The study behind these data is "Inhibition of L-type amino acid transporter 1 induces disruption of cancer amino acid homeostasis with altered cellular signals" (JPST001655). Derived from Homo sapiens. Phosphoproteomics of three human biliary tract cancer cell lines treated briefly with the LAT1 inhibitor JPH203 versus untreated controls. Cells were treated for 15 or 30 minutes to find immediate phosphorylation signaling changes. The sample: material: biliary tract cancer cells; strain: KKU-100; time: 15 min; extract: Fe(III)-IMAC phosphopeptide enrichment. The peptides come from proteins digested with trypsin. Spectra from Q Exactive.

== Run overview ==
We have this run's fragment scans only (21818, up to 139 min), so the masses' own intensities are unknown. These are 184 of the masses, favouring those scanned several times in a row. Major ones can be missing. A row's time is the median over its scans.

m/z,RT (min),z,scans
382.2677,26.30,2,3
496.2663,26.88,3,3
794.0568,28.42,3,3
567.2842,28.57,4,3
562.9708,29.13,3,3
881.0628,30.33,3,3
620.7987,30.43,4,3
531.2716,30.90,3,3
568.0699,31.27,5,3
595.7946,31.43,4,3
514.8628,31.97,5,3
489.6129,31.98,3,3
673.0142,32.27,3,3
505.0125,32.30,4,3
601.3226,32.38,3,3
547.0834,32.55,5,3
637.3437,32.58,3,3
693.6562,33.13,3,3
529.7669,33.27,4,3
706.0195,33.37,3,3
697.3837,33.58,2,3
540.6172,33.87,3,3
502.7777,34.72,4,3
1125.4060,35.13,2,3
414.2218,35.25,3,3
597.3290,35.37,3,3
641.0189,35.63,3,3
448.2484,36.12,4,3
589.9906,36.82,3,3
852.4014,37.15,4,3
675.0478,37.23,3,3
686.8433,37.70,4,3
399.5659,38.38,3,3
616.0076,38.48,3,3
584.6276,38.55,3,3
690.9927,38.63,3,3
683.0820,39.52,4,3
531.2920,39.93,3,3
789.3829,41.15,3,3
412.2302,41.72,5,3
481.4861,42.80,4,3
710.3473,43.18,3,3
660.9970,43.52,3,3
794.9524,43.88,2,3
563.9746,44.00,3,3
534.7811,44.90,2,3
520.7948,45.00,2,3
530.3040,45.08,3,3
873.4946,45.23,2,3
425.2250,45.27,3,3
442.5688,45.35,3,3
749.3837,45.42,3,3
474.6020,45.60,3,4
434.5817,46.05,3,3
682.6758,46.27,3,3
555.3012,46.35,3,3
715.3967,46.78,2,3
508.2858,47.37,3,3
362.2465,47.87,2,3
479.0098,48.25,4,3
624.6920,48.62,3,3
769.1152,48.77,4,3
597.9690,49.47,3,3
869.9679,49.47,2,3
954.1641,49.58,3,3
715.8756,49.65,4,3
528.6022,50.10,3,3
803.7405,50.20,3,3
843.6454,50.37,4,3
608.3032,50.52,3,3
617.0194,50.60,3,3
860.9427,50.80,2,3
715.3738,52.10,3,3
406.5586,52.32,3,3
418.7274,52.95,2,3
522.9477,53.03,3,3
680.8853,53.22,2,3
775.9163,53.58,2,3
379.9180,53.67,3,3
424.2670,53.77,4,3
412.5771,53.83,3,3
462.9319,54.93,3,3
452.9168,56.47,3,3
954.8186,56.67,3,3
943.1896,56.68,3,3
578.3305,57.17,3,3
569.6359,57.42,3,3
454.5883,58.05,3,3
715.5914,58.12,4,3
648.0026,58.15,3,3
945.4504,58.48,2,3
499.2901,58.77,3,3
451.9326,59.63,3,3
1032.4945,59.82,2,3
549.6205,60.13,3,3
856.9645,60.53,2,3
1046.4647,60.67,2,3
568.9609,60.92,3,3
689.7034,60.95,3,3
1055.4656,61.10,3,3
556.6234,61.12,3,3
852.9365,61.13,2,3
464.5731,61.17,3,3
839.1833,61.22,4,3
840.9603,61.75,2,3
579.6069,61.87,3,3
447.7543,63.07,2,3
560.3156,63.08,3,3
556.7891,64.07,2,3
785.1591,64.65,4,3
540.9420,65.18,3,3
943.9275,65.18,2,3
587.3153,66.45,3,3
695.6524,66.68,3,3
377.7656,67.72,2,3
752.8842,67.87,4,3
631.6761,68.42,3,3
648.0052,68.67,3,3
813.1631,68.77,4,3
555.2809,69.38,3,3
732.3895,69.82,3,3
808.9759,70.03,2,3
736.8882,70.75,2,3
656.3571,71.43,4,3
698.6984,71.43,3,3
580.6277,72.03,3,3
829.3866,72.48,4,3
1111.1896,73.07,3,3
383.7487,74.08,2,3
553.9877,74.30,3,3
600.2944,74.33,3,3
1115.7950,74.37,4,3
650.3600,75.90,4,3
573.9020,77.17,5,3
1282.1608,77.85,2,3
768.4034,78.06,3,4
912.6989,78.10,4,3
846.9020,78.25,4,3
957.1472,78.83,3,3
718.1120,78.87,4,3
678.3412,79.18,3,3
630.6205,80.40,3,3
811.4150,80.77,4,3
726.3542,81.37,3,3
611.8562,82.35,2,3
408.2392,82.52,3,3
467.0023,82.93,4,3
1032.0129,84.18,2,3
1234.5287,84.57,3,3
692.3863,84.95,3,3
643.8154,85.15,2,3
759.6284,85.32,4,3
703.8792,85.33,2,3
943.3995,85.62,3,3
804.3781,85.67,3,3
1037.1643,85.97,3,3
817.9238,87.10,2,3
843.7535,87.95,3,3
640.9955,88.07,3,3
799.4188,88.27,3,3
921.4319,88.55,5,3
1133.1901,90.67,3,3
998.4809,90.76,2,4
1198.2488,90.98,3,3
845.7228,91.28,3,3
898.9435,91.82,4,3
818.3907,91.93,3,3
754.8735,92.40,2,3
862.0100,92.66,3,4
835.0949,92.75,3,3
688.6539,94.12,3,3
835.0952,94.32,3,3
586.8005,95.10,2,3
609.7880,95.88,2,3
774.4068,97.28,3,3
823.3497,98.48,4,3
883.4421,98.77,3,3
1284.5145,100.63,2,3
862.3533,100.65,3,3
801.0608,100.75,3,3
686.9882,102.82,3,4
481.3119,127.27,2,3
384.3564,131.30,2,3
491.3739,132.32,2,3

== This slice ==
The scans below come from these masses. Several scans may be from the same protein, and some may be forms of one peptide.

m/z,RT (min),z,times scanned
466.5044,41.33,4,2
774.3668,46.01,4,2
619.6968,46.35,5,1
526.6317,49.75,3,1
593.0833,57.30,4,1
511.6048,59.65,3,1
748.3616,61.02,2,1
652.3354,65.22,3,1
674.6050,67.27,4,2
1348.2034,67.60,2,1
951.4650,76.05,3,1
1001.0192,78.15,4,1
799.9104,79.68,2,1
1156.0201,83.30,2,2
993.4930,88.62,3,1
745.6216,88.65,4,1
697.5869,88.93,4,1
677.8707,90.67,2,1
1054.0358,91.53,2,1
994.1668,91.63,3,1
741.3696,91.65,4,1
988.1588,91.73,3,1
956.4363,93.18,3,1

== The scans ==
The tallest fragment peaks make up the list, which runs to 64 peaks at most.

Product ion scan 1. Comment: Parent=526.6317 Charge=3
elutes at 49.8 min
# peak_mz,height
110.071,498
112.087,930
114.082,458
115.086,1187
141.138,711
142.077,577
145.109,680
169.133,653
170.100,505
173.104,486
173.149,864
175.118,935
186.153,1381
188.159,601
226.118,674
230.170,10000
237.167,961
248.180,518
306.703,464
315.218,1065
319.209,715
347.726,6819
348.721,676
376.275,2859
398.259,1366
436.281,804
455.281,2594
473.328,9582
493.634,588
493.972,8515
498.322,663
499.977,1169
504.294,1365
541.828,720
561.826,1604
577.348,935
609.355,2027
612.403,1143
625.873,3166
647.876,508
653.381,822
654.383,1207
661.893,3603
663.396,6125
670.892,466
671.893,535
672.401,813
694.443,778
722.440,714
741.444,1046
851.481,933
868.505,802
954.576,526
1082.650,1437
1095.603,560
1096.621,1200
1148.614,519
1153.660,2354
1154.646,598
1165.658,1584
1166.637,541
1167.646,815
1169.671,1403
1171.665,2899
Putative IDs:
  (tmt)-PAGAT(ph)LERPK(tmt): high, 99%
Source protein: Receptor tyrosine-protein kinase erbB-2 (ERBB2, P04626)
Peak annotations: immonium R-17 = 112.087 | intact tag = 230.170 | y2^2 = 237.167 | y3-17^2 = 306.703 | y3^2 = 315.218 | y1 = 376.275 | b2 = 398.259 | y5^2 = 436.281 | b3 = 455.281 | y2 = 473.328 | precursor-98^3 = 493.972 | b8-98^2 = 504.294 | y8-98^2 = 541.828 | y9-98^2 = 577.348 | b5-98 = 609.355 | y3-17 = 612.403 | b6-98 = 722.440 | y4-17 = 741.444 | b7-98 = 851.481 | y8-98 = 1082.650

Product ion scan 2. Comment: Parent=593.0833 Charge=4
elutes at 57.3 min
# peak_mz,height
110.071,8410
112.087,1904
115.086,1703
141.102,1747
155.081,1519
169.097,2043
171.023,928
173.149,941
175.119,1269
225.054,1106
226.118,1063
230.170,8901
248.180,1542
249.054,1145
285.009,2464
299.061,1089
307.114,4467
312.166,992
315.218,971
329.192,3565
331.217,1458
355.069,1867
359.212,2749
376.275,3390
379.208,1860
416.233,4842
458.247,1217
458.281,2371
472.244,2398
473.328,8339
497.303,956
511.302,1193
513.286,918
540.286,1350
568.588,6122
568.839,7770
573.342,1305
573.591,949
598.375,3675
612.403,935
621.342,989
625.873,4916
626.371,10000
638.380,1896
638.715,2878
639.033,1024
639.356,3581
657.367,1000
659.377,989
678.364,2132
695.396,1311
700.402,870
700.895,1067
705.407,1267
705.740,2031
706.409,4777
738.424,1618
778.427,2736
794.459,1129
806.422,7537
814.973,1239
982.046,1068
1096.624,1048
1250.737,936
Against scan 1, the neutral mass is about 791.43 Da heavier. The peaks in common include that scan's y1, y2 and y3^2.
Putative IDs:
  (tmt)-EGPLPAARPAGAT(ph)LERPK(tmt): high, 99%
Source protein: Receptor tyrosine-protein kinase erbB-2 (ERBB2, P04626)
Peak annotations: immonium R-17 = 112.087 | int. PAG = 226.118 | intact tag = 230.170 | y3^2 = 315.218 | a1 = 331.217 | b1 = 359.212 | y1 = 376.275 | b2 = 416.233 | y2 = 473.328 | b8^2 = 511.302 | b3 = 513.286 | precursor-98^4 = 568.588 | precursor-98^4 M+1 = 568.839 | a4 = 598.375 | y3-17 = 612.403 | y10-98^2 = 625.873 | b4 = 626.371 | b12^2 = 659.377 | b13-98^2 = 700.895 | b5-18 = 705.407 | b6 = 794.459 | b14^2 = 806.422 | y10-98 = 1250.737

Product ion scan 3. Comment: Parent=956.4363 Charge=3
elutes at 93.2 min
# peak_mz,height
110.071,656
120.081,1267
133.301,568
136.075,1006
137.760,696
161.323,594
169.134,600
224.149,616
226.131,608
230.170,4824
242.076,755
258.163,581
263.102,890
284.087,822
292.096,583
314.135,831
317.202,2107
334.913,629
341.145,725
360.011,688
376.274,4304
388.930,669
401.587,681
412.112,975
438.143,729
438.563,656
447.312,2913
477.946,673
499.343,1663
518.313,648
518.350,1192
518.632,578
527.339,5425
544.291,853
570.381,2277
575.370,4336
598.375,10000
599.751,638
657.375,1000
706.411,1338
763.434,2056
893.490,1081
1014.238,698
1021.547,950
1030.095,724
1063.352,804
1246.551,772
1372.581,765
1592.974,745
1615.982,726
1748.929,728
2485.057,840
Putative IDs:
  (tmt)-SPLAPS(ph)EGAGS(ph)DVFDGDLGMGAAK(tmt): fairly high, 90%
Source protein: Receptor tyrosine-protein kinase erbB-2 (ERBB2, P04626)
Peak annotations: immonium F = 120.081 | intact tag = 230.170 | int. FD = 263.102 | b1 = 317.202 | y1 = 376.274 | y2 = 447.312 | a3 = 499.343 | y3 = 518.350 | b3 = 527.339 | a4 = 570.381 | y4 = 575.370 | b4 = 598.375 | y5 = 706.411 | y6 = 763.434 | b7-98 = 893.490 | b9-98 = 1021.547

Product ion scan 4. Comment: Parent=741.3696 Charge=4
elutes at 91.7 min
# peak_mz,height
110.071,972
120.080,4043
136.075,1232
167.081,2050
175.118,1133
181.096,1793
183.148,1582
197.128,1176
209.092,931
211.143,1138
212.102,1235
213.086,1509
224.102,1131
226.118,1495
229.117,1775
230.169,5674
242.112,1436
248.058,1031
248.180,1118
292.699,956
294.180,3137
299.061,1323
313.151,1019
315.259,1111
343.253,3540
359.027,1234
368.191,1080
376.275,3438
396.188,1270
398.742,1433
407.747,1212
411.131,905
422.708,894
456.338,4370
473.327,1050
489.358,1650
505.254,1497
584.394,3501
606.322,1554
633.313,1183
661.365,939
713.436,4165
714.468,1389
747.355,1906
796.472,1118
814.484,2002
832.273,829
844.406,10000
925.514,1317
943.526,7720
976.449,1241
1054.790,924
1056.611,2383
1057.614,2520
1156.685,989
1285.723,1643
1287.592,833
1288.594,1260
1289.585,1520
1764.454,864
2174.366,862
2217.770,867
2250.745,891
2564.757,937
Putative IDs:
  (tmt)-LLQETELVEPLT(ph)PSGAMPNQAQMR: fairly high, 95%
Source protein: Receptor tyrosine-protein kinase erbB-2 (ERBB2, P04626)
Peak annotations: y1 = 175.118 | int. PL-28 = 183.148 | int. PL = 211.143 | int. PN = 212.102 | int. PSG-18 = 224.102 | int. VE = 229.117 | intact tag = 230.169 | int. PSG = 242.112 | int. PSGA = 313.151 | a1 = 315.259 | b1 = 343.253 | y7^2 = 422.708 | b2 = 456.338 | y4 = 505.254 | b3 = 584.394 | y5 = 633.313 | b4 = 713.436 | y6 = 747.355 | b5-18 = 796.472 | b5 = 814.484 | y7 = 844.406 | b6-18 = 925.514 | b6 = 943.526 | b7 = 1056.611 | b7 M+1 = 1057.614 | y12 = 1287.592 | y12 M+1 = 1288.594

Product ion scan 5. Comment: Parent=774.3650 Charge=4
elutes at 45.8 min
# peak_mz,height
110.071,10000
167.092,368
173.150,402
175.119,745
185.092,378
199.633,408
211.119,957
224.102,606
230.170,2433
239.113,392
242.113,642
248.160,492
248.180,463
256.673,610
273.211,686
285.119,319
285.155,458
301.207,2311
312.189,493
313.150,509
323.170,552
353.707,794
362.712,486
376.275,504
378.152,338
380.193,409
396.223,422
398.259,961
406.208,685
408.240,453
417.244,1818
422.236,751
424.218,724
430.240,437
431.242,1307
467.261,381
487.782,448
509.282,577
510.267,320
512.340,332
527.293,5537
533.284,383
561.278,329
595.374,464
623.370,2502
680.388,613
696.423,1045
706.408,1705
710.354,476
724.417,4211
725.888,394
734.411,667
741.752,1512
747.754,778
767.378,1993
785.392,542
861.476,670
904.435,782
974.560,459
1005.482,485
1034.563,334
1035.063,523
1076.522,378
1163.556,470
Putative IDs:
  (tmt)-APPQTHLPSGASSGTGSASATHGGGS(ph)PPGTR: fairly high, 90%
Source protein: Large proline-rich protein BAG6 (BAG6, P46379)
Peak annotations: immonium H = 110.071 | y1 = 175.119 | int. PS = 185.092 | int. TH-28 = 211.119 | int. PSG-18 = 224.102 | intact tag = 230.170 | int. TH = 239.113 | int. PSG = 242.113 | a1 = 273.211 | b1 = 301.207 | int. PSGA = 313.150 | int. PPQ = 323.170 | b2 = 398.259 | b6-18^2 = 422.236 | int. PPQT = 424.218 | y4 = 430.240 | b6^2 = 431.242 | b7^2 = 487.782 | y5-18 = 509.282 | y5-17 = 510.267 | y5 = 527.293 | int. PPQTH = 561.278 | a4 = 595.374 | b4 = 623.370 | a5 = 696.423 | b5-18 = 706.408 | y8-98 = 710.354 | b5 = 724.417 | y9-98 = 767.378 | b6 = 861.476 | y10-98 = 904.435 | b7 = 974.560 | y11-98 = 1005.482 | y12-98 = 1076.522 | y13-98 = 1163.556

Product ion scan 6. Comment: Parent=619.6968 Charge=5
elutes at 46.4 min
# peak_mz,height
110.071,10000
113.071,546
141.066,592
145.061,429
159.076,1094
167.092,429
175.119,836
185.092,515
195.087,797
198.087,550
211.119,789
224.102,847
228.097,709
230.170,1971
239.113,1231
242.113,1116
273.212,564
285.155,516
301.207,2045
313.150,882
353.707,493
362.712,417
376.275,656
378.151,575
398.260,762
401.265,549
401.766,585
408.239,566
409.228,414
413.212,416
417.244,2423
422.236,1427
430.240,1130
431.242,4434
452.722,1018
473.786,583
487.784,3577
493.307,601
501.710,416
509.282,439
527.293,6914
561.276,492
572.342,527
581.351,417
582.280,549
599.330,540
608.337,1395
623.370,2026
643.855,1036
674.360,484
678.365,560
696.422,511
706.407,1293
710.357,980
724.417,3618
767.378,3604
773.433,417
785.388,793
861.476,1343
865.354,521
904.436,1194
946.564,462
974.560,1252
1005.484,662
Same neutral mass as scan 5, at another charge. Recurring here: scan 5's b5, b6, b6^2, b7, b7^2, y1, y4 and y5.
Putative IDs:
  (tmt)-APPQTHLPSGASSGTGSASATHGGGS(ph)PPGTR: high, 99%
Source protein: Large proline-rich protein BAG6 (BAG6, P46379)
Peak annotations: immonium H = 110.071 | int. AS-18 = 141.066 | int. SG = 145.061 | int. AS = 159.076 | int. HG-28 = 167.092 | y1 = 175.119 | int. PS = 185.092 | int. HG = 195.087 | int. TH-28 = 211.119 | int. PSG-18 = 224.102 | intact tag = 230.170 | int. TH = 239.113 | int. PSG = 242.113 | a1 = 273.212 | b1 = 301.207 | int. PSGA = 313.150 | b2 = 398.260 | y4-17 = 413.212 | b6-18^2 = 422.236 | y4 = 430.240 | b6^2 = 431.242 | y10-98^2 = 452.722 | b7^2 = 487.784 | y10^2 = 501.710 | y5-18 = 509.282 | y5 = 527.293 | int. PPQTH = 561.276 | y13-98^2 = 582.280 | b10-18^2 = 599.330 | b10^2 = 608.337 | b4 = 623.370 | b11^2 = 643.855 | int. PPQTHL = 674.360 | b12-18^2 = 678.365 | a5 = 696.422 | b5-18 = 706.407 | y8-98 = 710.357 | b5 = 724.417 | y9-98 = 767.378 | b6 = 861.476 | y9 = 865.354 | y10-98 = 904.436 | a7 = 946.564 | b7 = 974.560 | y11-98 = 1005.484

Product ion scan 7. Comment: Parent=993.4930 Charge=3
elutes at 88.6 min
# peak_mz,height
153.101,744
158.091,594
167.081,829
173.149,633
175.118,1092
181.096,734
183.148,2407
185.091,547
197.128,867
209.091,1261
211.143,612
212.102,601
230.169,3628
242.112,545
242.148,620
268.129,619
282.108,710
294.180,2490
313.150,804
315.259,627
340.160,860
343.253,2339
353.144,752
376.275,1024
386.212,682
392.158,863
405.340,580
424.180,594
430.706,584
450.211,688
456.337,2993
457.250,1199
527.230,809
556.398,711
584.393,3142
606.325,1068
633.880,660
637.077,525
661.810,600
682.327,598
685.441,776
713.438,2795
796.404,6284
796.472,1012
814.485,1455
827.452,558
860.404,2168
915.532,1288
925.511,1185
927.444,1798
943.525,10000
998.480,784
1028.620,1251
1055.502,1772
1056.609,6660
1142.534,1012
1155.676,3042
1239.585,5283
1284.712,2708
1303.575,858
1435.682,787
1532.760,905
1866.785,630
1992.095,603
Compared with scan 4, this peptide measures about 16.01 Da heavier. The peaks in common include scan 4's b1, b2, b3, b4, b5, b6, b7 and y1. Moved by the same mass, divided by the ion's charge: scan 4's y7 to 860.404, y7^2 to 430.706, y12 to 1303.575.
Putative IDs:
  (tmt)-LLQETELVEPLT(ph)PSGAMPNQAQM(ox)R: fairly high, 90%
  (tmt)-LLQETELVEPLTPS(ph)GAMPNQAQM(ox)R: very low, 5%
Localization is not certain.
Source protein: Receptor tyrosine-protein kinase erbB-2 (ERBB2, P04626)
Peak annotations under the best match: y1-17 = 158.091 | int. PS-18 = 167.081 | y1 = 175.118 | int. PL-28 = 183.148 | int. PS = 185.091 | int. PL = 211.143 | int. PN = 212.102 | intact tag = 230.169 | int. PSG = 242.112 | int. LQ = 242.148 | int. PSGA = 313.150 | a1 = 315.259 | int. PNQ = 340.160 | b1 = 343.253 | y3-64 = 386.212 | int. PLT(ph) = 392.158 | y7^2 = 430.706 | y3 = 450.211 | b2 = 456.337 | y4-64 = 457.250 | a3 = 556.398 | b3 = 584.393 | a4 = 685.441 | b4 = 713.438 | y7-64 = 796.404 | b5-18 = 796.472 | b5 = 814.485 | y7 = 860.404 | a6 = 915.532 | b6-18 = 925.511 | y8-64 = 927.444 | b6 = 943.525 | y9-64 = 998.480 | a7 = 1028.620 | y10-64 = 1055.502 | b7 = 1056.609 | y11-64 = 1142.534 | b8 = 1155.676 | y12-64 = 1239.585 | b9 = 1284.712 | y12 = 1303.575

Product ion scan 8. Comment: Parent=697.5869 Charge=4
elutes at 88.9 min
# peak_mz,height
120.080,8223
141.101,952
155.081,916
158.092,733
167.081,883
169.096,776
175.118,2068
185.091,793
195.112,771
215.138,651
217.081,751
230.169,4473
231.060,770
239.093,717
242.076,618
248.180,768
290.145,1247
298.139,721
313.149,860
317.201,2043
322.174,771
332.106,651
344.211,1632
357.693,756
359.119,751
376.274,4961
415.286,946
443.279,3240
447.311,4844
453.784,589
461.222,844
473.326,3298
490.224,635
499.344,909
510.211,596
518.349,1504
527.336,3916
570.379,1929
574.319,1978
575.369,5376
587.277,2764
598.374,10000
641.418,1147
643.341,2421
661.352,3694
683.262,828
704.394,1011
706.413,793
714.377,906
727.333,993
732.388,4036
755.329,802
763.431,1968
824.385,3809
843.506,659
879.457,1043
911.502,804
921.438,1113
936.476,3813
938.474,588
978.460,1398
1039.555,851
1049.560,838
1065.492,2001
Against scan 3, the neutral mass is about 79.97 Da lighter. The peaks in common include that scan's b3, b4, y1, y2, y3, y4, y5 and y6.
Putative IDs:
  (tmt)-SPLAPSEGAGS(ph)DVFDGDLGMGAAK(tmt): fairly high, 85%
  (tmt)-SPLAPS(ph)EGAGSDVFDGDLGMGAAK(tmt): very low, 5%
Localization is not certain.
Source protein: Receptor tyrosine-protein kinase erbB-2 (ERBB2, P04626)
Peak annotations under the best match: immonium F = 120.080 | intact tag = 230.169 | b1 = 317.201 | y1 = 376.274 | y2 = 447.311 | a3 = 499.344 | y3 = 518.349 | b3 = 527.336 | a4 = 570.379 | y4 = 575.369 | b4 = 598.374 | y5 = 706.413 | y6 = 763.431 | b7 = 911.502 | b9 = 1039.555

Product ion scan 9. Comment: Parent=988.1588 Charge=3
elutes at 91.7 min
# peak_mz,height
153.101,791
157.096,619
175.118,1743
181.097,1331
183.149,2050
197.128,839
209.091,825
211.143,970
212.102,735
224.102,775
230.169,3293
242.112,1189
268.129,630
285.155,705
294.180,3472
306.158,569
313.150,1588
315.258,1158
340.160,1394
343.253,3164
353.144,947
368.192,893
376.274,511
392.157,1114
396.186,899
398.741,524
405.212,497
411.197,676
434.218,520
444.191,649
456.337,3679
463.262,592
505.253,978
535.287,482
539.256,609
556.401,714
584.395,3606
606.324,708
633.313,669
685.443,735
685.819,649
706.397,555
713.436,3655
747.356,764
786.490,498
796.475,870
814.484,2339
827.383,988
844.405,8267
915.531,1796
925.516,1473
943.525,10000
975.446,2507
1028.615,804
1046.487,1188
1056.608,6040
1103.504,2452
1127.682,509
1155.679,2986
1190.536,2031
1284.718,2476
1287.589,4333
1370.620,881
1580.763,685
The same neutral mass as scan 4, at another charge and at about the same time. Shared peaks include scan 4's b6, b7, y1, y4, y5, y6, y7 and y12.
Putative IDs:
  (tmt)-LLQETELVEPLT(ph)PSGAMPNQAQMR: high, 99%
Source protein: Receptor tyrosine-protein kinase erbB-2 (ERBB2, P04626)
Peak annotations: y1 = 175.118 | int. PL-28 = 183.149 | int. PL = 211.143 | int. PN = 212.102 | int. PSG-18 = 224.102 | intact tag = 230.169 | int. PSG = 242.112 | y2 = 306.158 | int. PSGA = 313.150 | a1 = 315.258 | int. PNQ = 340.160 | b1 = 343.253 | int. PLT(ph) = 392.157 | int. PNQA = 411.197 | y3 = 434.218 | int. PSGAM = 444.191 | b2 = 456.337 | y4 = 505.253 | int. PNQAQ = 539.256 | a3 = 556.401 | b3 = 584.395 | y5 = 633.313 | a4 = 685.443 | y13-98^2 = 685.819 | b4 = 713.436 | y6 = 747.356 | a5 = 786.490 | b5-18 = 796.475 | b5 = 814.484 | y7-17 = 827.383 | y7 = 844.405 | a6 = 915.531 | b6-18 = 925.516 | b6 = 943.525 | y8 = 975.446 | a7 = 1028.615 | y9 = 1046.487 | b7 = 1056.608 | y10 = 1103.504 | a8 = 1127.682 | b8 = 1155.679 | y11 = 1190.536 | b9 = 1284.718 | y12 = 1287.589 | y13-98 = 1370.620 | y15-98 = 1580.763

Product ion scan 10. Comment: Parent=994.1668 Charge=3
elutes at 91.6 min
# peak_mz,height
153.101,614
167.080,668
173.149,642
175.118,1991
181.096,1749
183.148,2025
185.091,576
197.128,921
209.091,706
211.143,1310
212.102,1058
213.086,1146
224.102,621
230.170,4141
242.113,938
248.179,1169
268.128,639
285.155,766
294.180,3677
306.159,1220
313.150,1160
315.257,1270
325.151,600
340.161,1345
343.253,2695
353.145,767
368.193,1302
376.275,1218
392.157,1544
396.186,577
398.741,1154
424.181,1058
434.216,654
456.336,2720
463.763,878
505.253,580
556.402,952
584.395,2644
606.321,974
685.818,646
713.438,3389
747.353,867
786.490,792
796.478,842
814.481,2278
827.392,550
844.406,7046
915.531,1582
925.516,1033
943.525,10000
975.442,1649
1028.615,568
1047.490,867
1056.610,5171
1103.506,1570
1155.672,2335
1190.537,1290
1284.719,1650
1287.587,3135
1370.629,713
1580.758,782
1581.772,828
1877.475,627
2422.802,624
Putative IDs:
  (tmt)-LLQETELVEP(ox)LT(ph)PSGAMPNQAQMR isolated at M+2: high, 99%
Source protein: Receptor tyrosine-protein kinase erbB-2 (ERBB2, P04626)
Peak annotations: int. PS-18 = 167.080 | y1 = 175.118 | int. PS = 185.091 | int. PN = 212.102 | int. PSG-18 = 224.102 | intact tag = 230.170 | int. PSG = 242.113 | y2 = 306.159 | int. PSGA = 313.150 | a1 = 315.257 | int. PNQ = 340.161 | b1 = 343.253 | int. LT(ph)P = 392.157 | y3 = 434.216 | b2 = 456.336 | y4 = 505.253 | a3 = 556.402 | b3 = 584.395 | y13-98^2 = 685.818 | b4 = 713.438 | y6 = 747.353 | a5 = 786.490 | b5-18 = 796.478 | b5 = 814.481 | y7 = 844.406 | a6 = 915.531 | b6-18 = 925.516 | b6 = 943.525 | y8 = 975.442 | a7 = 1028.615 | b7 = 1056.610 | y10 = 1103.506 | b8 = 1155.672 | y11 = 1190.537 | b9 = 1284.719 | y12 = 1287.587 | y13-98 = 1370.629

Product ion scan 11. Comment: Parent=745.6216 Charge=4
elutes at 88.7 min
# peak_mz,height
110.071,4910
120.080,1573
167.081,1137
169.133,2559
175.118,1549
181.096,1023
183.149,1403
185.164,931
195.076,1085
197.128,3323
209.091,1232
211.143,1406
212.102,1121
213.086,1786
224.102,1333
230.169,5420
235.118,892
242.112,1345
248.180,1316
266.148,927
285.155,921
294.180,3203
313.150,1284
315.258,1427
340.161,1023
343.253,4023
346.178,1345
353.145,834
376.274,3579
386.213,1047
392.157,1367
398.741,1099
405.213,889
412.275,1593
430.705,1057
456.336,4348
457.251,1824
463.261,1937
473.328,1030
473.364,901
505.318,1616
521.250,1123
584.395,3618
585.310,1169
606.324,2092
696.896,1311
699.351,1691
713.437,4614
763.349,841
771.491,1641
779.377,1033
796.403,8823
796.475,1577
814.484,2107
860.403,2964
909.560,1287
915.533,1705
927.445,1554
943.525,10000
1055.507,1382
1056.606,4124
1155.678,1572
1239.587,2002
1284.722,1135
Putative IDs:
  (tmt)-LLQETELVEPLT(ph)PSGAMPNQAQM(ox)R isolated at M+1: medium, 65%
  (tmt)-LLQETELVEPLTPS(ph)GAMPNQAQM(ox)R isolated at M+1: very low, 35%
Localization is not certain.
Source protein: Receptor tyrosine-protein kinase erbB-2 (ERBB2, P04626)
Peak annotations under the best match: y1 = 175.118 | int. PSG-18 = 224.102 | intact tag = 230.169 | int. PSG = 242.112 | int. PSGA = 313.150 | a1 = 315.258 | int. PNQ = 340.161 | b1 = 343.253 | y3-64 = 386.213 | int. PLT(ph) = 392.157 | y7^2 = 430.705 | b2 = 456.336 | y4-64 = 457.251 | y4 = 521.250 | b3 = 584.395 | y5-64 = 585.310 | y6-64 = 699.351 | b4 = 713.437 | y6 = 763.349 | y7-64 = 796.403 | b5-18 = 796.475 | b5 = 814.484 | y7 = 860.403 | a6 = 915.533 | y8-64 = 927.445 | b6 = 943.525 | y10-64 = 1055.507 | b7 = 1056.606 | b8 = 1155.678 | y12-64 = 1239.587 | b9 = 1284.722

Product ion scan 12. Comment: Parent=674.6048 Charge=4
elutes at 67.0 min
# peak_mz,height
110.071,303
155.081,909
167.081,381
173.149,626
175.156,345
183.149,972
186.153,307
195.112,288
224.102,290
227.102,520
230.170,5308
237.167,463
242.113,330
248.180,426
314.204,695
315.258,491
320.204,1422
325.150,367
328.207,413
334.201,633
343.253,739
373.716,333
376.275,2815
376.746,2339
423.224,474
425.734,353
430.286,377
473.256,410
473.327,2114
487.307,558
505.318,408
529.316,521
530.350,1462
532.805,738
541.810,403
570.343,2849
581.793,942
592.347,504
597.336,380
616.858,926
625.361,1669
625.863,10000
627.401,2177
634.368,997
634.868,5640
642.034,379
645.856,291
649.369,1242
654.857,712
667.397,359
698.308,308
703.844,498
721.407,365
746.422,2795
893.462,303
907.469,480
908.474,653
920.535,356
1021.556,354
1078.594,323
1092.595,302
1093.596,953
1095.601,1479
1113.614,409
Putative IDs:
  (tmt)-TVGT(ph)PIASVPGSTNTGTVPGSEK(tmt): fairly high, 85%
Source protein: 26S proteasome non-ATPase regulatory subunit 1 (PSMD1, Q99460)
Peak annotations: intact tag = 230.170 | y5^2 = 373.716 | y1 = 376.275 | b2 = 430.286 | b3 = 487.307 | y2 = 505.318 | b4-98 = 570.343 | y3 = 592.347 | y4 = 649.369 | b5-98 = 667.397 | y5 = 746.422

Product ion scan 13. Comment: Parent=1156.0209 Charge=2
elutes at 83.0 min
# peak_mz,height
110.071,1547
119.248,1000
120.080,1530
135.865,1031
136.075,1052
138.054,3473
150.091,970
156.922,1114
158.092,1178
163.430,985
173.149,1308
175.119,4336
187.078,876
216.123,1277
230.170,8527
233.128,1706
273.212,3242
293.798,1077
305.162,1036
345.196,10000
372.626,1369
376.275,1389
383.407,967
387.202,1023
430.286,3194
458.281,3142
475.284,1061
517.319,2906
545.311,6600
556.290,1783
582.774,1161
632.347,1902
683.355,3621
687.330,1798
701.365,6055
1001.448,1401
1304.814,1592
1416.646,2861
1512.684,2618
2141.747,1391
Putative IDs:
  (tmt)-DLSSS(ph)PPGPYGQEMYAFR: high, 98%
Source protein: 5'-AMP-activated protein kinase subunit beta-2 (PRKAB2, O43741)
Peak annotations: immonium F = 120.080 | immonium Y = 136.075 | y1-17 = 158.092 | y1 = 175.119 | intact tag = 230.170 | y2-17 = 305.162 | b1 = 345.196 | a2 = 430.286 | b2 = 458.281 | a3 = 517.319 | b3 = 545.311 | y4 = 556.290 | b4 = 632.347 | y5 = 687.330 | b5-98 = 701.365 | y8 = 1001.448 | y13 = 1512.684

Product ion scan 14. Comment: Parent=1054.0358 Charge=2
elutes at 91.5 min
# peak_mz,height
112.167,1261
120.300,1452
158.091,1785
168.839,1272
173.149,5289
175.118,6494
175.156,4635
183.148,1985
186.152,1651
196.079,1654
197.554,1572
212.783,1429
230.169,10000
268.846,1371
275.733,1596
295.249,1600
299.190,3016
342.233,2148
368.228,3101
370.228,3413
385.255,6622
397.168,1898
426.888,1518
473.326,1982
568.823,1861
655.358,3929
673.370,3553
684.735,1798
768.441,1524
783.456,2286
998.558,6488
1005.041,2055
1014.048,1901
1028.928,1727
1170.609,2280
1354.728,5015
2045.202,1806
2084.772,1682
Putative IDs:
  (tmt)-S(ph)ALGDLAGDNSLGLEPLR: fairly high, 90%
Source protein: E3 ubiquitin-protein ligase RNF130 (RNF130, Q86XS8)
Peak annotations: y1-17 = 158.091 | y1 = 175.118 | intact tag = 230.169 | y3-17 = 368.228 | b2-98 = 370.228 | y3 = 385.255 | b1 = 397.168 | b5-98 = 655.358 | b6-98 = 768.441 | y9 = 998.558 | precursor-98^2 = 1005.041 | y11 = 1170.609 | y13 = 1354.728

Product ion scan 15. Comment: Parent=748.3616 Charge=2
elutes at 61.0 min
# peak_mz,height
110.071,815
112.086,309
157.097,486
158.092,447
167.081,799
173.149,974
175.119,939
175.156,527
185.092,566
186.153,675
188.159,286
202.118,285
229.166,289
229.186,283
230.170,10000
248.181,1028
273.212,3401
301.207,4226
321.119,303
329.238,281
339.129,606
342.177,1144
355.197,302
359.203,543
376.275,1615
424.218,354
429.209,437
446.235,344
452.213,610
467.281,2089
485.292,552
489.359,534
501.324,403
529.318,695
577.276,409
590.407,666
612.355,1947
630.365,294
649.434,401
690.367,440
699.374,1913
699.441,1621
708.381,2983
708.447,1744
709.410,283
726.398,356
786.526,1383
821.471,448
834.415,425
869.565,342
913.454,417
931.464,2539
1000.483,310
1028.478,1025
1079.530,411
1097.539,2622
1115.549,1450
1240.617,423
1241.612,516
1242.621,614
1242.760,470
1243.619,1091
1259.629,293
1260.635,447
Putative IDs:
  (tmt)-APS(ph)PSGLMSPSR: high, 98%
Source protein: Calmodulin-regulated spectrin-associated protein 3 (CAMSAP3, Q9P1Y5)
Peak annotations: immonium R-17 = 112.086 | y1-17 = 158.092 | y1 = 175.119 | intact tag = 230.170 | a1 = 273.212 | b1 = 301.207 | y3-17 = 342.177 | int. PSGL = 355.197 | y3 = 359.203 | y4-17 = 429.209 | y4 = 446.235 | b3-98 = 467.281 | y5 = 577.276 | precursor-98^2 = 699.374 | b6-98 = 708.381 | b7-98 = 821.471 | y8 = 834.415 | y9-18 = 913.454 | y9 = 931.464 | y10-98 = 1000.483 | y11-98 = 1097.539

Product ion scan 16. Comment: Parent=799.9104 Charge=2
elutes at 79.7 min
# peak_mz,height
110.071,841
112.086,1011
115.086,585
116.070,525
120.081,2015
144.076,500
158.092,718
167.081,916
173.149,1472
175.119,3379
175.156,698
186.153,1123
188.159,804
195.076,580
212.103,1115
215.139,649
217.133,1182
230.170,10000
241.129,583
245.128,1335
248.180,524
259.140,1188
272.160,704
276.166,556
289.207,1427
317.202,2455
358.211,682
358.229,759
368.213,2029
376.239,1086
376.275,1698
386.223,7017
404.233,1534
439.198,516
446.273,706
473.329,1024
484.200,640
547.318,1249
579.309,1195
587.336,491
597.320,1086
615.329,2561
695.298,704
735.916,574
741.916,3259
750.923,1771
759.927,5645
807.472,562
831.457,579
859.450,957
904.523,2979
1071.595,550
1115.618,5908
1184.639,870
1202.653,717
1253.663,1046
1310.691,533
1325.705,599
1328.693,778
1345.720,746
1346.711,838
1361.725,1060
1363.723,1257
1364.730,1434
Putative IDs:
  (tmt)-SS(ph)PNPFITGLTR: high, 99%
Source protein: Synaptojanin-1 (SYNJ1, O43426)
Peak annotations: immonium R-17 = 112.086 | immonium F = 120.081 | y1-17 = 158.092 | y1 = 175.119 | intact tag = 230.170 | y2-17 = 259.140 | int. ITG = 272.160 | y2 = 276.166 | a1 = 289.207 | b1 = 317.202 | int. PFI = 358.211 | b2-98 = 386.223 | y4 = 446.273 | b2 = 484.200 | y5 = 547.318 | b4-98 = 597.320 | b4 = 695.298 | precursor-98^2 = 750.923 | y7 = 807.472 | y8 = 904.523 | y10 = 1115.618 | y11-98 = 1184.639

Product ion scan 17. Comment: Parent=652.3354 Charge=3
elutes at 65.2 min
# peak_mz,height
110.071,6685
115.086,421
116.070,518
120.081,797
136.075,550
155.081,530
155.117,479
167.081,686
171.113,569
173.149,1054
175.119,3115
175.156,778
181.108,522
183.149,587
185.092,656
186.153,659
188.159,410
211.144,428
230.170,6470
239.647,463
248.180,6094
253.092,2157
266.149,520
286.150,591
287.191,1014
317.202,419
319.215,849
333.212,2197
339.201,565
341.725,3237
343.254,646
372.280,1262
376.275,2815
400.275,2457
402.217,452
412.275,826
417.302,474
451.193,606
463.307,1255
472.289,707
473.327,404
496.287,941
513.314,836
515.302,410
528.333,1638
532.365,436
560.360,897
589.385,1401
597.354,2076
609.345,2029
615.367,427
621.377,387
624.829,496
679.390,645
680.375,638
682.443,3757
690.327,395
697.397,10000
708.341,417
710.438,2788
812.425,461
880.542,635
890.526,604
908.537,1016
Putative IDs:
  (tmt)-GLQSLPT(ph)HDPSPLQR: medium, 80%
  (tmt)-GLQS(ph)LPTHDPSPLQR: very low, 15%
Localization is not certain.
Source protein: Receptor tyrosine-protein kinase erbB-2 (ERBB2, P04626)
Peak annotations under the best match: immonium H = 110.071 | int. PS-18 = 167.081 | y1 = 175.119 | int. LP-28 = 183.149 | int. PS = 185.092 | int. LP = 211.144 | intact tag = 230.170 | int. HD = 253.092 | y2-17 = 286.150 | b1 = 287.191 | int. PLQ = 339.201 | a2 = 372.280 | b2 = 400.275 | y4-17 = 496.287 | y4 = 513.314 | b3 = 528.333 | b4-18 = 597.354 | b4 = 615.367 | y6-18 = 679.390 | y6-17 = 680.375 | y6 = 697.397 | b5-18 = 710.438 | y7 = 812.425 | b7-98 = 908.537

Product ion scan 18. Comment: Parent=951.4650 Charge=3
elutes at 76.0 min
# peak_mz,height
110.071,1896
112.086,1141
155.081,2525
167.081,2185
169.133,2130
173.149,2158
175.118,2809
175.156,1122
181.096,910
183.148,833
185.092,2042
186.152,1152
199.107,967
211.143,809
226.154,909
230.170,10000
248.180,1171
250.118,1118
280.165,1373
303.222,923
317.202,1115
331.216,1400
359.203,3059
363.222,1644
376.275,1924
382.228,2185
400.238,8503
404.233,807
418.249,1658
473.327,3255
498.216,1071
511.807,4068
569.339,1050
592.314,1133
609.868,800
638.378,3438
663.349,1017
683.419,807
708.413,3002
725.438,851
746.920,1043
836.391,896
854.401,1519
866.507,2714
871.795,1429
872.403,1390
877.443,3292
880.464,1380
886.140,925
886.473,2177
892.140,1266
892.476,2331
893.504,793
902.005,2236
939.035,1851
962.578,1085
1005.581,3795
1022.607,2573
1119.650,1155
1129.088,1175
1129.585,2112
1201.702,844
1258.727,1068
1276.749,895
Putative IDs:
  (tmt)-TS(ph)PC(cam)QS(ph)PTISEGPVPSLPIRPSR: medium, 80%
  (tmt)-TS(ph)PC(cam)QSPT(ph)ISEGPVPSLPIRPSR: very low, 5%
Localization is not certain.
Source protein: Synaptojanin-1 (SYNJ1, O43426)
Peak annotations under the best match: immonium R-17 = 112.086 | y1 = 175.118 | intact tag = 230.170 | a1 = 303.222 | b1 = 331.216 | y3 = 359.203 | y6^2 = 363.222 | b2-98 = 400.238 | b2 = 498.216 | y9^2 = 511.807 | y11^2 = 609.868 | y12^2 = 638.378 | y6-17 = 708.413 | y6 = 725.438 | y17^2 = 902.005 | y9-17 = 1005.581 | y9 = 1022.607 | y21-98^2 = 1129.088 | y21-98^2 M+1 = 1129.585 | y11-17 = 1201.702 | y12-17 = 1258.727

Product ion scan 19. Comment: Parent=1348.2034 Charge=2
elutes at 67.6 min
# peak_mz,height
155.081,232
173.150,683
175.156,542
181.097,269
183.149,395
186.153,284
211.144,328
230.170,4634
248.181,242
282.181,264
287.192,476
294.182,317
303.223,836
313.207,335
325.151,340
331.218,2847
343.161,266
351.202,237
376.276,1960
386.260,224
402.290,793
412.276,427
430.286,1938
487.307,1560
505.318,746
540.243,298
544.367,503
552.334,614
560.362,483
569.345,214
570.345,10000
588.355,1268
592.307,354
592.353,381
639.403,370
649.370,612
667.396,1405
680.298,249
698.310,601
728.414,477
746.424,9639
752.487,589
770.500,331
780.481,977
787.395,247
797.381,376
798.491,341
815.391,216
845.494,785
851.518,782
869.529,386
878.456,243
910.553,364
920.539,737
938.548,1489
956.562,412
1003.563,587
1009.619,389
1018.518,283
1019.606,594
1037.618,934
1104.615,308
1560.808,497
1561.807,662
The same neutral mass as scan 12, in a different charge state. A modification may sit on another residue here, which would move the fragments between the two sites. Shared peaks include scan 12's b2, b3, y1, y2, y3, y4 and y5.
Putative IDs:
  (tmt)-TVGTPIAS(ph)VPGSTNTGTVPGSEK(tmt): fairly high, 85%
  (tmt)-TVGT(ph)PIASVPGSTNTGTVPGSEK(tmt): very low, 5%
Localization is not certain.
Source protein: 26S proteasome non-ATPase regulatory subunit 1 (PSMD1, Q99460)
Peak annotations under the best match: int. PG = 155.081 | int. PI-28 = 183.149 | int. PI = 211.144 | intact tag = 230.170 | int. PIA = 282.181 | a1 = 303.223 | b1 = 331.218 | int. PGST = 343.161 | y1 = 376.276 | a2 = 402.290 | b2-18 = 412.276 | b2 = 430.286 | b3 = 487.307 | y2 = 505.318 | a4 = 560.362 | b4-18 = 570.345 | b4 = 588.355 | y3 = 592.353 | y4 = 649.370 | b5-18 = 667.396 | y5-18 = 728.414 | y5 = 746.424 | a6 = 770.500 | b6-18 = 780.481 | b6 = 798.491 | y6 = 845.494 | b7-18 = 851.518 | b7 = 869.529 | b8-98 = 938.548 | y8 = 1003.563 | b8-18 = 1018.518 | b9-98 = 1037.618 | y9 = 1104.615 | y14 = 1560.808 | y14 M+1 = 1561.807

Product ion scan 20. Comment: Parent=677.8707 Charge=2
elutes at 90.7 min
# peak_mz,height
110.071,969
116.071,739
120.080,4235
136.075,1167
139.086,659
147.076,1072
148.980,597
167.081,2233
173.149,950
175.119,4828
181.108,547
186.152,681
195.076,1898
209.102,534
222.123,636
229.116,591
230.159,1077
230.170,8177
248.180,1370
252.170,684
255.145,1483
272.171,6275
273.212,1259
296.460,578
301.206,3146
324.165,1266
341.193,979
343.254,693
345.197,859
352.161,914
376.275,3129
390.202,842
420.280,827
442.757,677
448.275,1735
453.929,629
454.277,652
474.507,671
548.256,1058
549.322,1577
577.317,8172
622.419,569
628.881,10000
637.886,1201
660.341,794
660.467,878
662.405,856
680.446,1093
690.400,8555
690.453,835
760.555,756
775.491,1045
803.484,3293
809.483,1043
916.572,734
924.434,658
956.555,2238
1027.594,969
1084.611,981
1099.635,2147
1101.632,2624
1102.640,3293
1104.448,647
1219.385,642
Putative IDs: no reliable match

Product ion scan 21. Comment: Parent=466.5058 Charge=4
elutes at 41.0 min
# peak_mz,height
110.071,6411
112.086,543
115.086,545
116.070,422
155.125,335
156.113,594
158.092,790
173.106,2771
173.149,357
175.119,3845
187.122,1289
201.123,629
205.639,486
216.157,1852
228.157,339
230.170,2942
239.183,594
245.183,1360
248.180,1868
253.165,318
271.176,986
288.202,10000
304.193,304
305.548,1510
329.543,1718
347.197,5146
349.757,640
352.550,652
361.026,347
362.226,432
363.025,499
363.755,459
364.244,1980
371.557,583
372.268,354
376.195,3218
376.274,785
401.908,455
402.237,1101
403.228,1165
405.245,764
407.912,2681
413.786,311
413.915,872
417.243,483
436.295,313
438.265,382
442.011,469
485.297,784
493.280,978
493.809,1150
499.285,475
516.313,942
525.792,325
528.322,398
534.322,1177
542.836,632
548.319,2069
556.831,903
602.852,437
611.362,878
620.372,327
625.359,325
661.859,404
Putative IDs:
  (tmt)-RK(tmt)QDS(ph)GHLDLR: high, 99%
Source protein: N(6)-adenosine-methyltransferase catalytic subunit METTL3 (METTL3, Q86U44)
Peak annotations: immonium H = 110.071 | immonium R-17 = 112.086 | y1-17 = 158.092 | y1 = 175.119 | intact tag = 230.170 | y2-17 = 271.176 | y2 = 288.202 | b4^3 = 329.543 | b2-17^2 = 363.755 | b2^2 = 372.268 | y3 = 403.228 | b3^2 = 436.295 | precursor-98^4 = 442.011 | b4-17^2 = 485.297 | b4^2 = 493.809 | y4-17 = 499.285 | y4 = 516.313 | b5-98^2 = 528.322 | b6-98^2 = 556.831 | b7-98^2 = 625.359

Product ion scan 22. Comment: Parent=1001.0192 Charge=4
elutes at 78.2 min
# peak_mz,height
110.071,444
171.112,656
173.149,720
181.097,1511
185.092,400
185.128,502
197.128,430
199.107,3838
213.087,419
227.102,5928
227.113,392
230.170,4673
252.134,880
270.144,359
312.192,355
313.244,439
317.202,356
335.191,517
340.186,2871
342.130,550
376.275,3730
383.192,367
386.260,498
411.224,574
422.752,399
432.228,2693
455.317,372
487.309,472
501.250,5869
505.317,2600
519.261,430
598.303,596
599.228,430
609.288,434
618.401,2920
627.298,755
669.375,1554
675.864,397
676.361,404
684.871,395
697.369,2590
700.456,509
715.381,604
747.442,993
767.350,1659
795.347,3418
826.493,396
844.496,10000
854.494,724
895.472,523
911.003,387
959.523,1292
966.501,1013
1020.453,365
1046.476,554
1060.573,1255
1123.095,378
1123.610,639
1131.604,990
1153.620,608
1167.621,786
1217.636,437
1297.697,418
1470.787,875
Putative IDs:
  (tmt)-SDS(ph)PVPTAPTSGGPK(tmt)PSTASAVPELATDPELEK(tmt): high, 99%
Source protein: N(6)-adenosine-methyltransferase catalytic subunit METTL3 (METTL3, Q86U44)
Peak annotations: int. AV = 171.112 | int. PT-18 = 181.097 | int. PS = 185.092 | int. LA = 185.128 | int. PV = 197.128 | int. PT = 199.107 | int. DP = 213.087 | int. PE = 227.102 | intact tag = 230.170 | int. PTA-18 = 252.134 | int. PTA = 270.144 | b1 = 317.202 | int. PEL = 340.186 | int. DPE = 342.130 | y1 = 376.275 | int. PELA = 411.224 | y5^2 = 422.752 | b2 = 432.228 | int. PK(tmt) = 455.317 | y2-18 = 487.309 | b3-98 = 501.250 | y2 = 505.317 | b4-98 = 598.303 | b3 = 599.228 | y3 = 618.401 | int. PELATD = 627.298 | b5-98 = 697.369 | y4 = 747.442 | a5 = 767.350 | b5 = 795.347 | y5-18 = 826.493 | y5 = 844.496 | b7-98 = 895.472 | y6 = 959.523 | b8-98 = 966.501 | b8-18 = 1046.476 | y7 = 1060.573 | y8 = 1131.604 | b21-98^2 = 1167.621 | y11 = 1470.787

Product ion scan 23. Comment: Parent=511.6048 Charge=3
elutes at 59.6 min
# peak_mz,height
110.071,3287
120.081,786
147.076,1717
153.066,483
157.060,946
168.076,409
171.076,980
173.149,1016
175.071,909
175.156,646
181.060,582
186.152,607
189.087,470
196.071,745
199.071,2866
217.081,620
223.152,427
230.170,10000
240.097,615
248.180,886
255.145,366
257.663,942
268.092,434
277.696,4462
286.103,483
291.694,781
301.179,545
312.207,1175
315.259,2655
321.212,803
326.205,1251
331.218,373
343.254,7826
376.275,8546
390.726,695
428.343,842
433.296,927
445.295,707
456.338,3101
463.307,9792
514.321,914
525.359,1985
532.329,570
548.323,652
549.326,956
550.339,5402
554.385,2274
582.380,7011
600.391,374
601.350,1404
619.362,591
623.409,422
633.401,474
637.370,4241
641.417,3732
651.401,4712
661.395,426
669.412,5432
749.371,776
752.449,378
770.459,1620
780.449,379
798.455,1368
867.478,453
Putative IDs:
  (tmt)-LLS(ph)GSESSSK(tmt): fairly high, 95%
Source protein: Protein FAM133B (FAM133B, Q5BKY9)
Peak annotations: int. SS-28 = 147.076 | int. SS-18 = 157.060 | int. SS = 175.071 | int. SE-28 = 189.087 | int. SE-18 = 199.071 | int. SE = 217.081 | y2-18^2 = 223.152 | intact tag = 230.170 | a1 = 315.259 | b1 = 343.254 | y1 = 376.275 | a2 = 428.343 | y2-18 = 445.295 | b2 = 456.338 | y2 = 463.307 | b3-98 = 525.359 | y3-18 = 532.329 | y3 = 550.339 | b4-98 = 582.380 | y4-18 = 619.362 | y4 = 637.370 | b5-98 = 669.412 | b5-18 = 749.371 | b6-98 = 798.455

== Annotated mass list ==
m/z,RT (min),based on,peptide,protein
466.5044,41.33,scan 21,(tmt)-RK(tmt)QDS(ph)GHLDLR,METTL3
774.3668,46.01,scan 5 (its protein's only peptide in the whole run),(tmt)-APPQTHLPSGASSGTGSASATHGGGS(ph)PPGTR,BAG6 (rests on one peptide)
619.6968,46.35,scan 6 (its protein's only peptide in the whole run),(tmt)-APPQTHLPSGASSGTGSASATHGGGS(ph)PPGTR,BAG6 (rests on one peptide)
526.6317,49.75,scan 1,(tmt)-PAGAT(ph)LERPK(tmt),ERBB2
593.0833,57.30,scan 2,(tmt)-EGPLPAARPAGAT(ph)LERPK(tmt),ERBB2
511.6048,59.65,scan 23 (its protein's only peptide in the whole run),(tmt)-LLS(ph)GSESSSK(tmt),FAM133B (rests on one peptide)
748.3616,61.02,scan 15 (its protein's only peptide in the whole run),(tmt)-APS(ph)PSGLMSPSR,CAMSAP3 (rests on one peptide)
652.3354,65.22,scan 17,(tmt)-GLQSLPT(ph)HDPSPLQR (site uncertain),ERBB2
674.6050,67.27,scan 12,(tmt)-TVGT(ph)PIASVPGSTNTGTVPGSEK(tmt),PSMD1
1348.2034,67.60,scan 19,(tmt)-TVGTPIAS(ph)VPGSTNTGTVPGSEK(tmt) (site uncertain),PSMD1
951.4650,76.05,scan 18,(tmt)-TS(ph)PC(cam)QS(ph)PTISEGPVPSLPIRPSR (site uncertain),SYNJ1
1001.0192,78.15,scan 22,(tmt)-SDS(ph)PVPTAPTSGGPK(tmt)PSTASAVPELATDPELEK(tmt),METTL3
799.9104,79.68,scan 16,(tmt)-SS(ph)PNPFITGLTR,SYNJ1
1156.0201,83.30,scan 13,(tmt)-DLSSS(ph)PPGPYGQEMYAFR,PRKAB2
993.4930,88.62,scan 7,(tmt)-LLQETELVEPLT(ph)PSGAMPNQAQM(ox)R (site uncertain),ERBB2
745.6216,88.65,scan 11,(tmt)-LLQETELVEPLT(ph)PSGAMPNQAQM(ox)R isolated at M+1 (site uncertain),ERBB2
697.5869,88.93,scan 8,(tmt)-SPLAPSEGAGS(ph)DVFDGDLGMGAAK(tmt) (site uncertain),ERBB2
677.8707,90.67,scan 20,not assigned,-
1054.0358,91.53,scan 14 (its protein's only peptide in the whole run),(tmt)-S(ph)ALGDLAGDNSLGLEPLR,RNF130 (rests on one peptide)
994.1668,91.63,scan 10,(tmt)-LLQETELVEP(ox)LT(ph)PSGAMPNQAQMR isolated at M+2,ERBB2
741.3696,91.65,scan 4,(tmt)-LLQETELVEPLT(ph)PSGAMPNQAQMR,ERBB2
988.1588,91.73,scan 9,(tmt)-LLQETELVEPLT(ph)PSGAMPNQAQMR,ERBB2
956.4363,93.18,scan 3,(tmt)-SPLAPS(ph)EGAGS(ph)DVFDGDLGMGAAK(tmt),ERBB2

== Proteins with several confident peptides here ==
- Scans 1, 2, 3, 4, 7, 8, 9, 10, 11 and 17: 5 peptides of Receptor tyrosine-protein kinase erbB-2 (ERBB2, P04626). These scans cover residues 690-713, 1073-1111 and 1154-1171 of its 1255 residues.
- Scans 16 and 18: 2 peptides of Synaptojanin-1 (SYNJ1, O43426). These scans cover residues 1048-1070 and 1391-1402 of its 1573 residues.
- Scans 21 and 22: 2 peptides of N(6)-adenosine-methyltransferase catalytic subunit METTL3 (METTL3, Q86U44). These scans cover residues 26-36 and 48-80 of its 580 residues.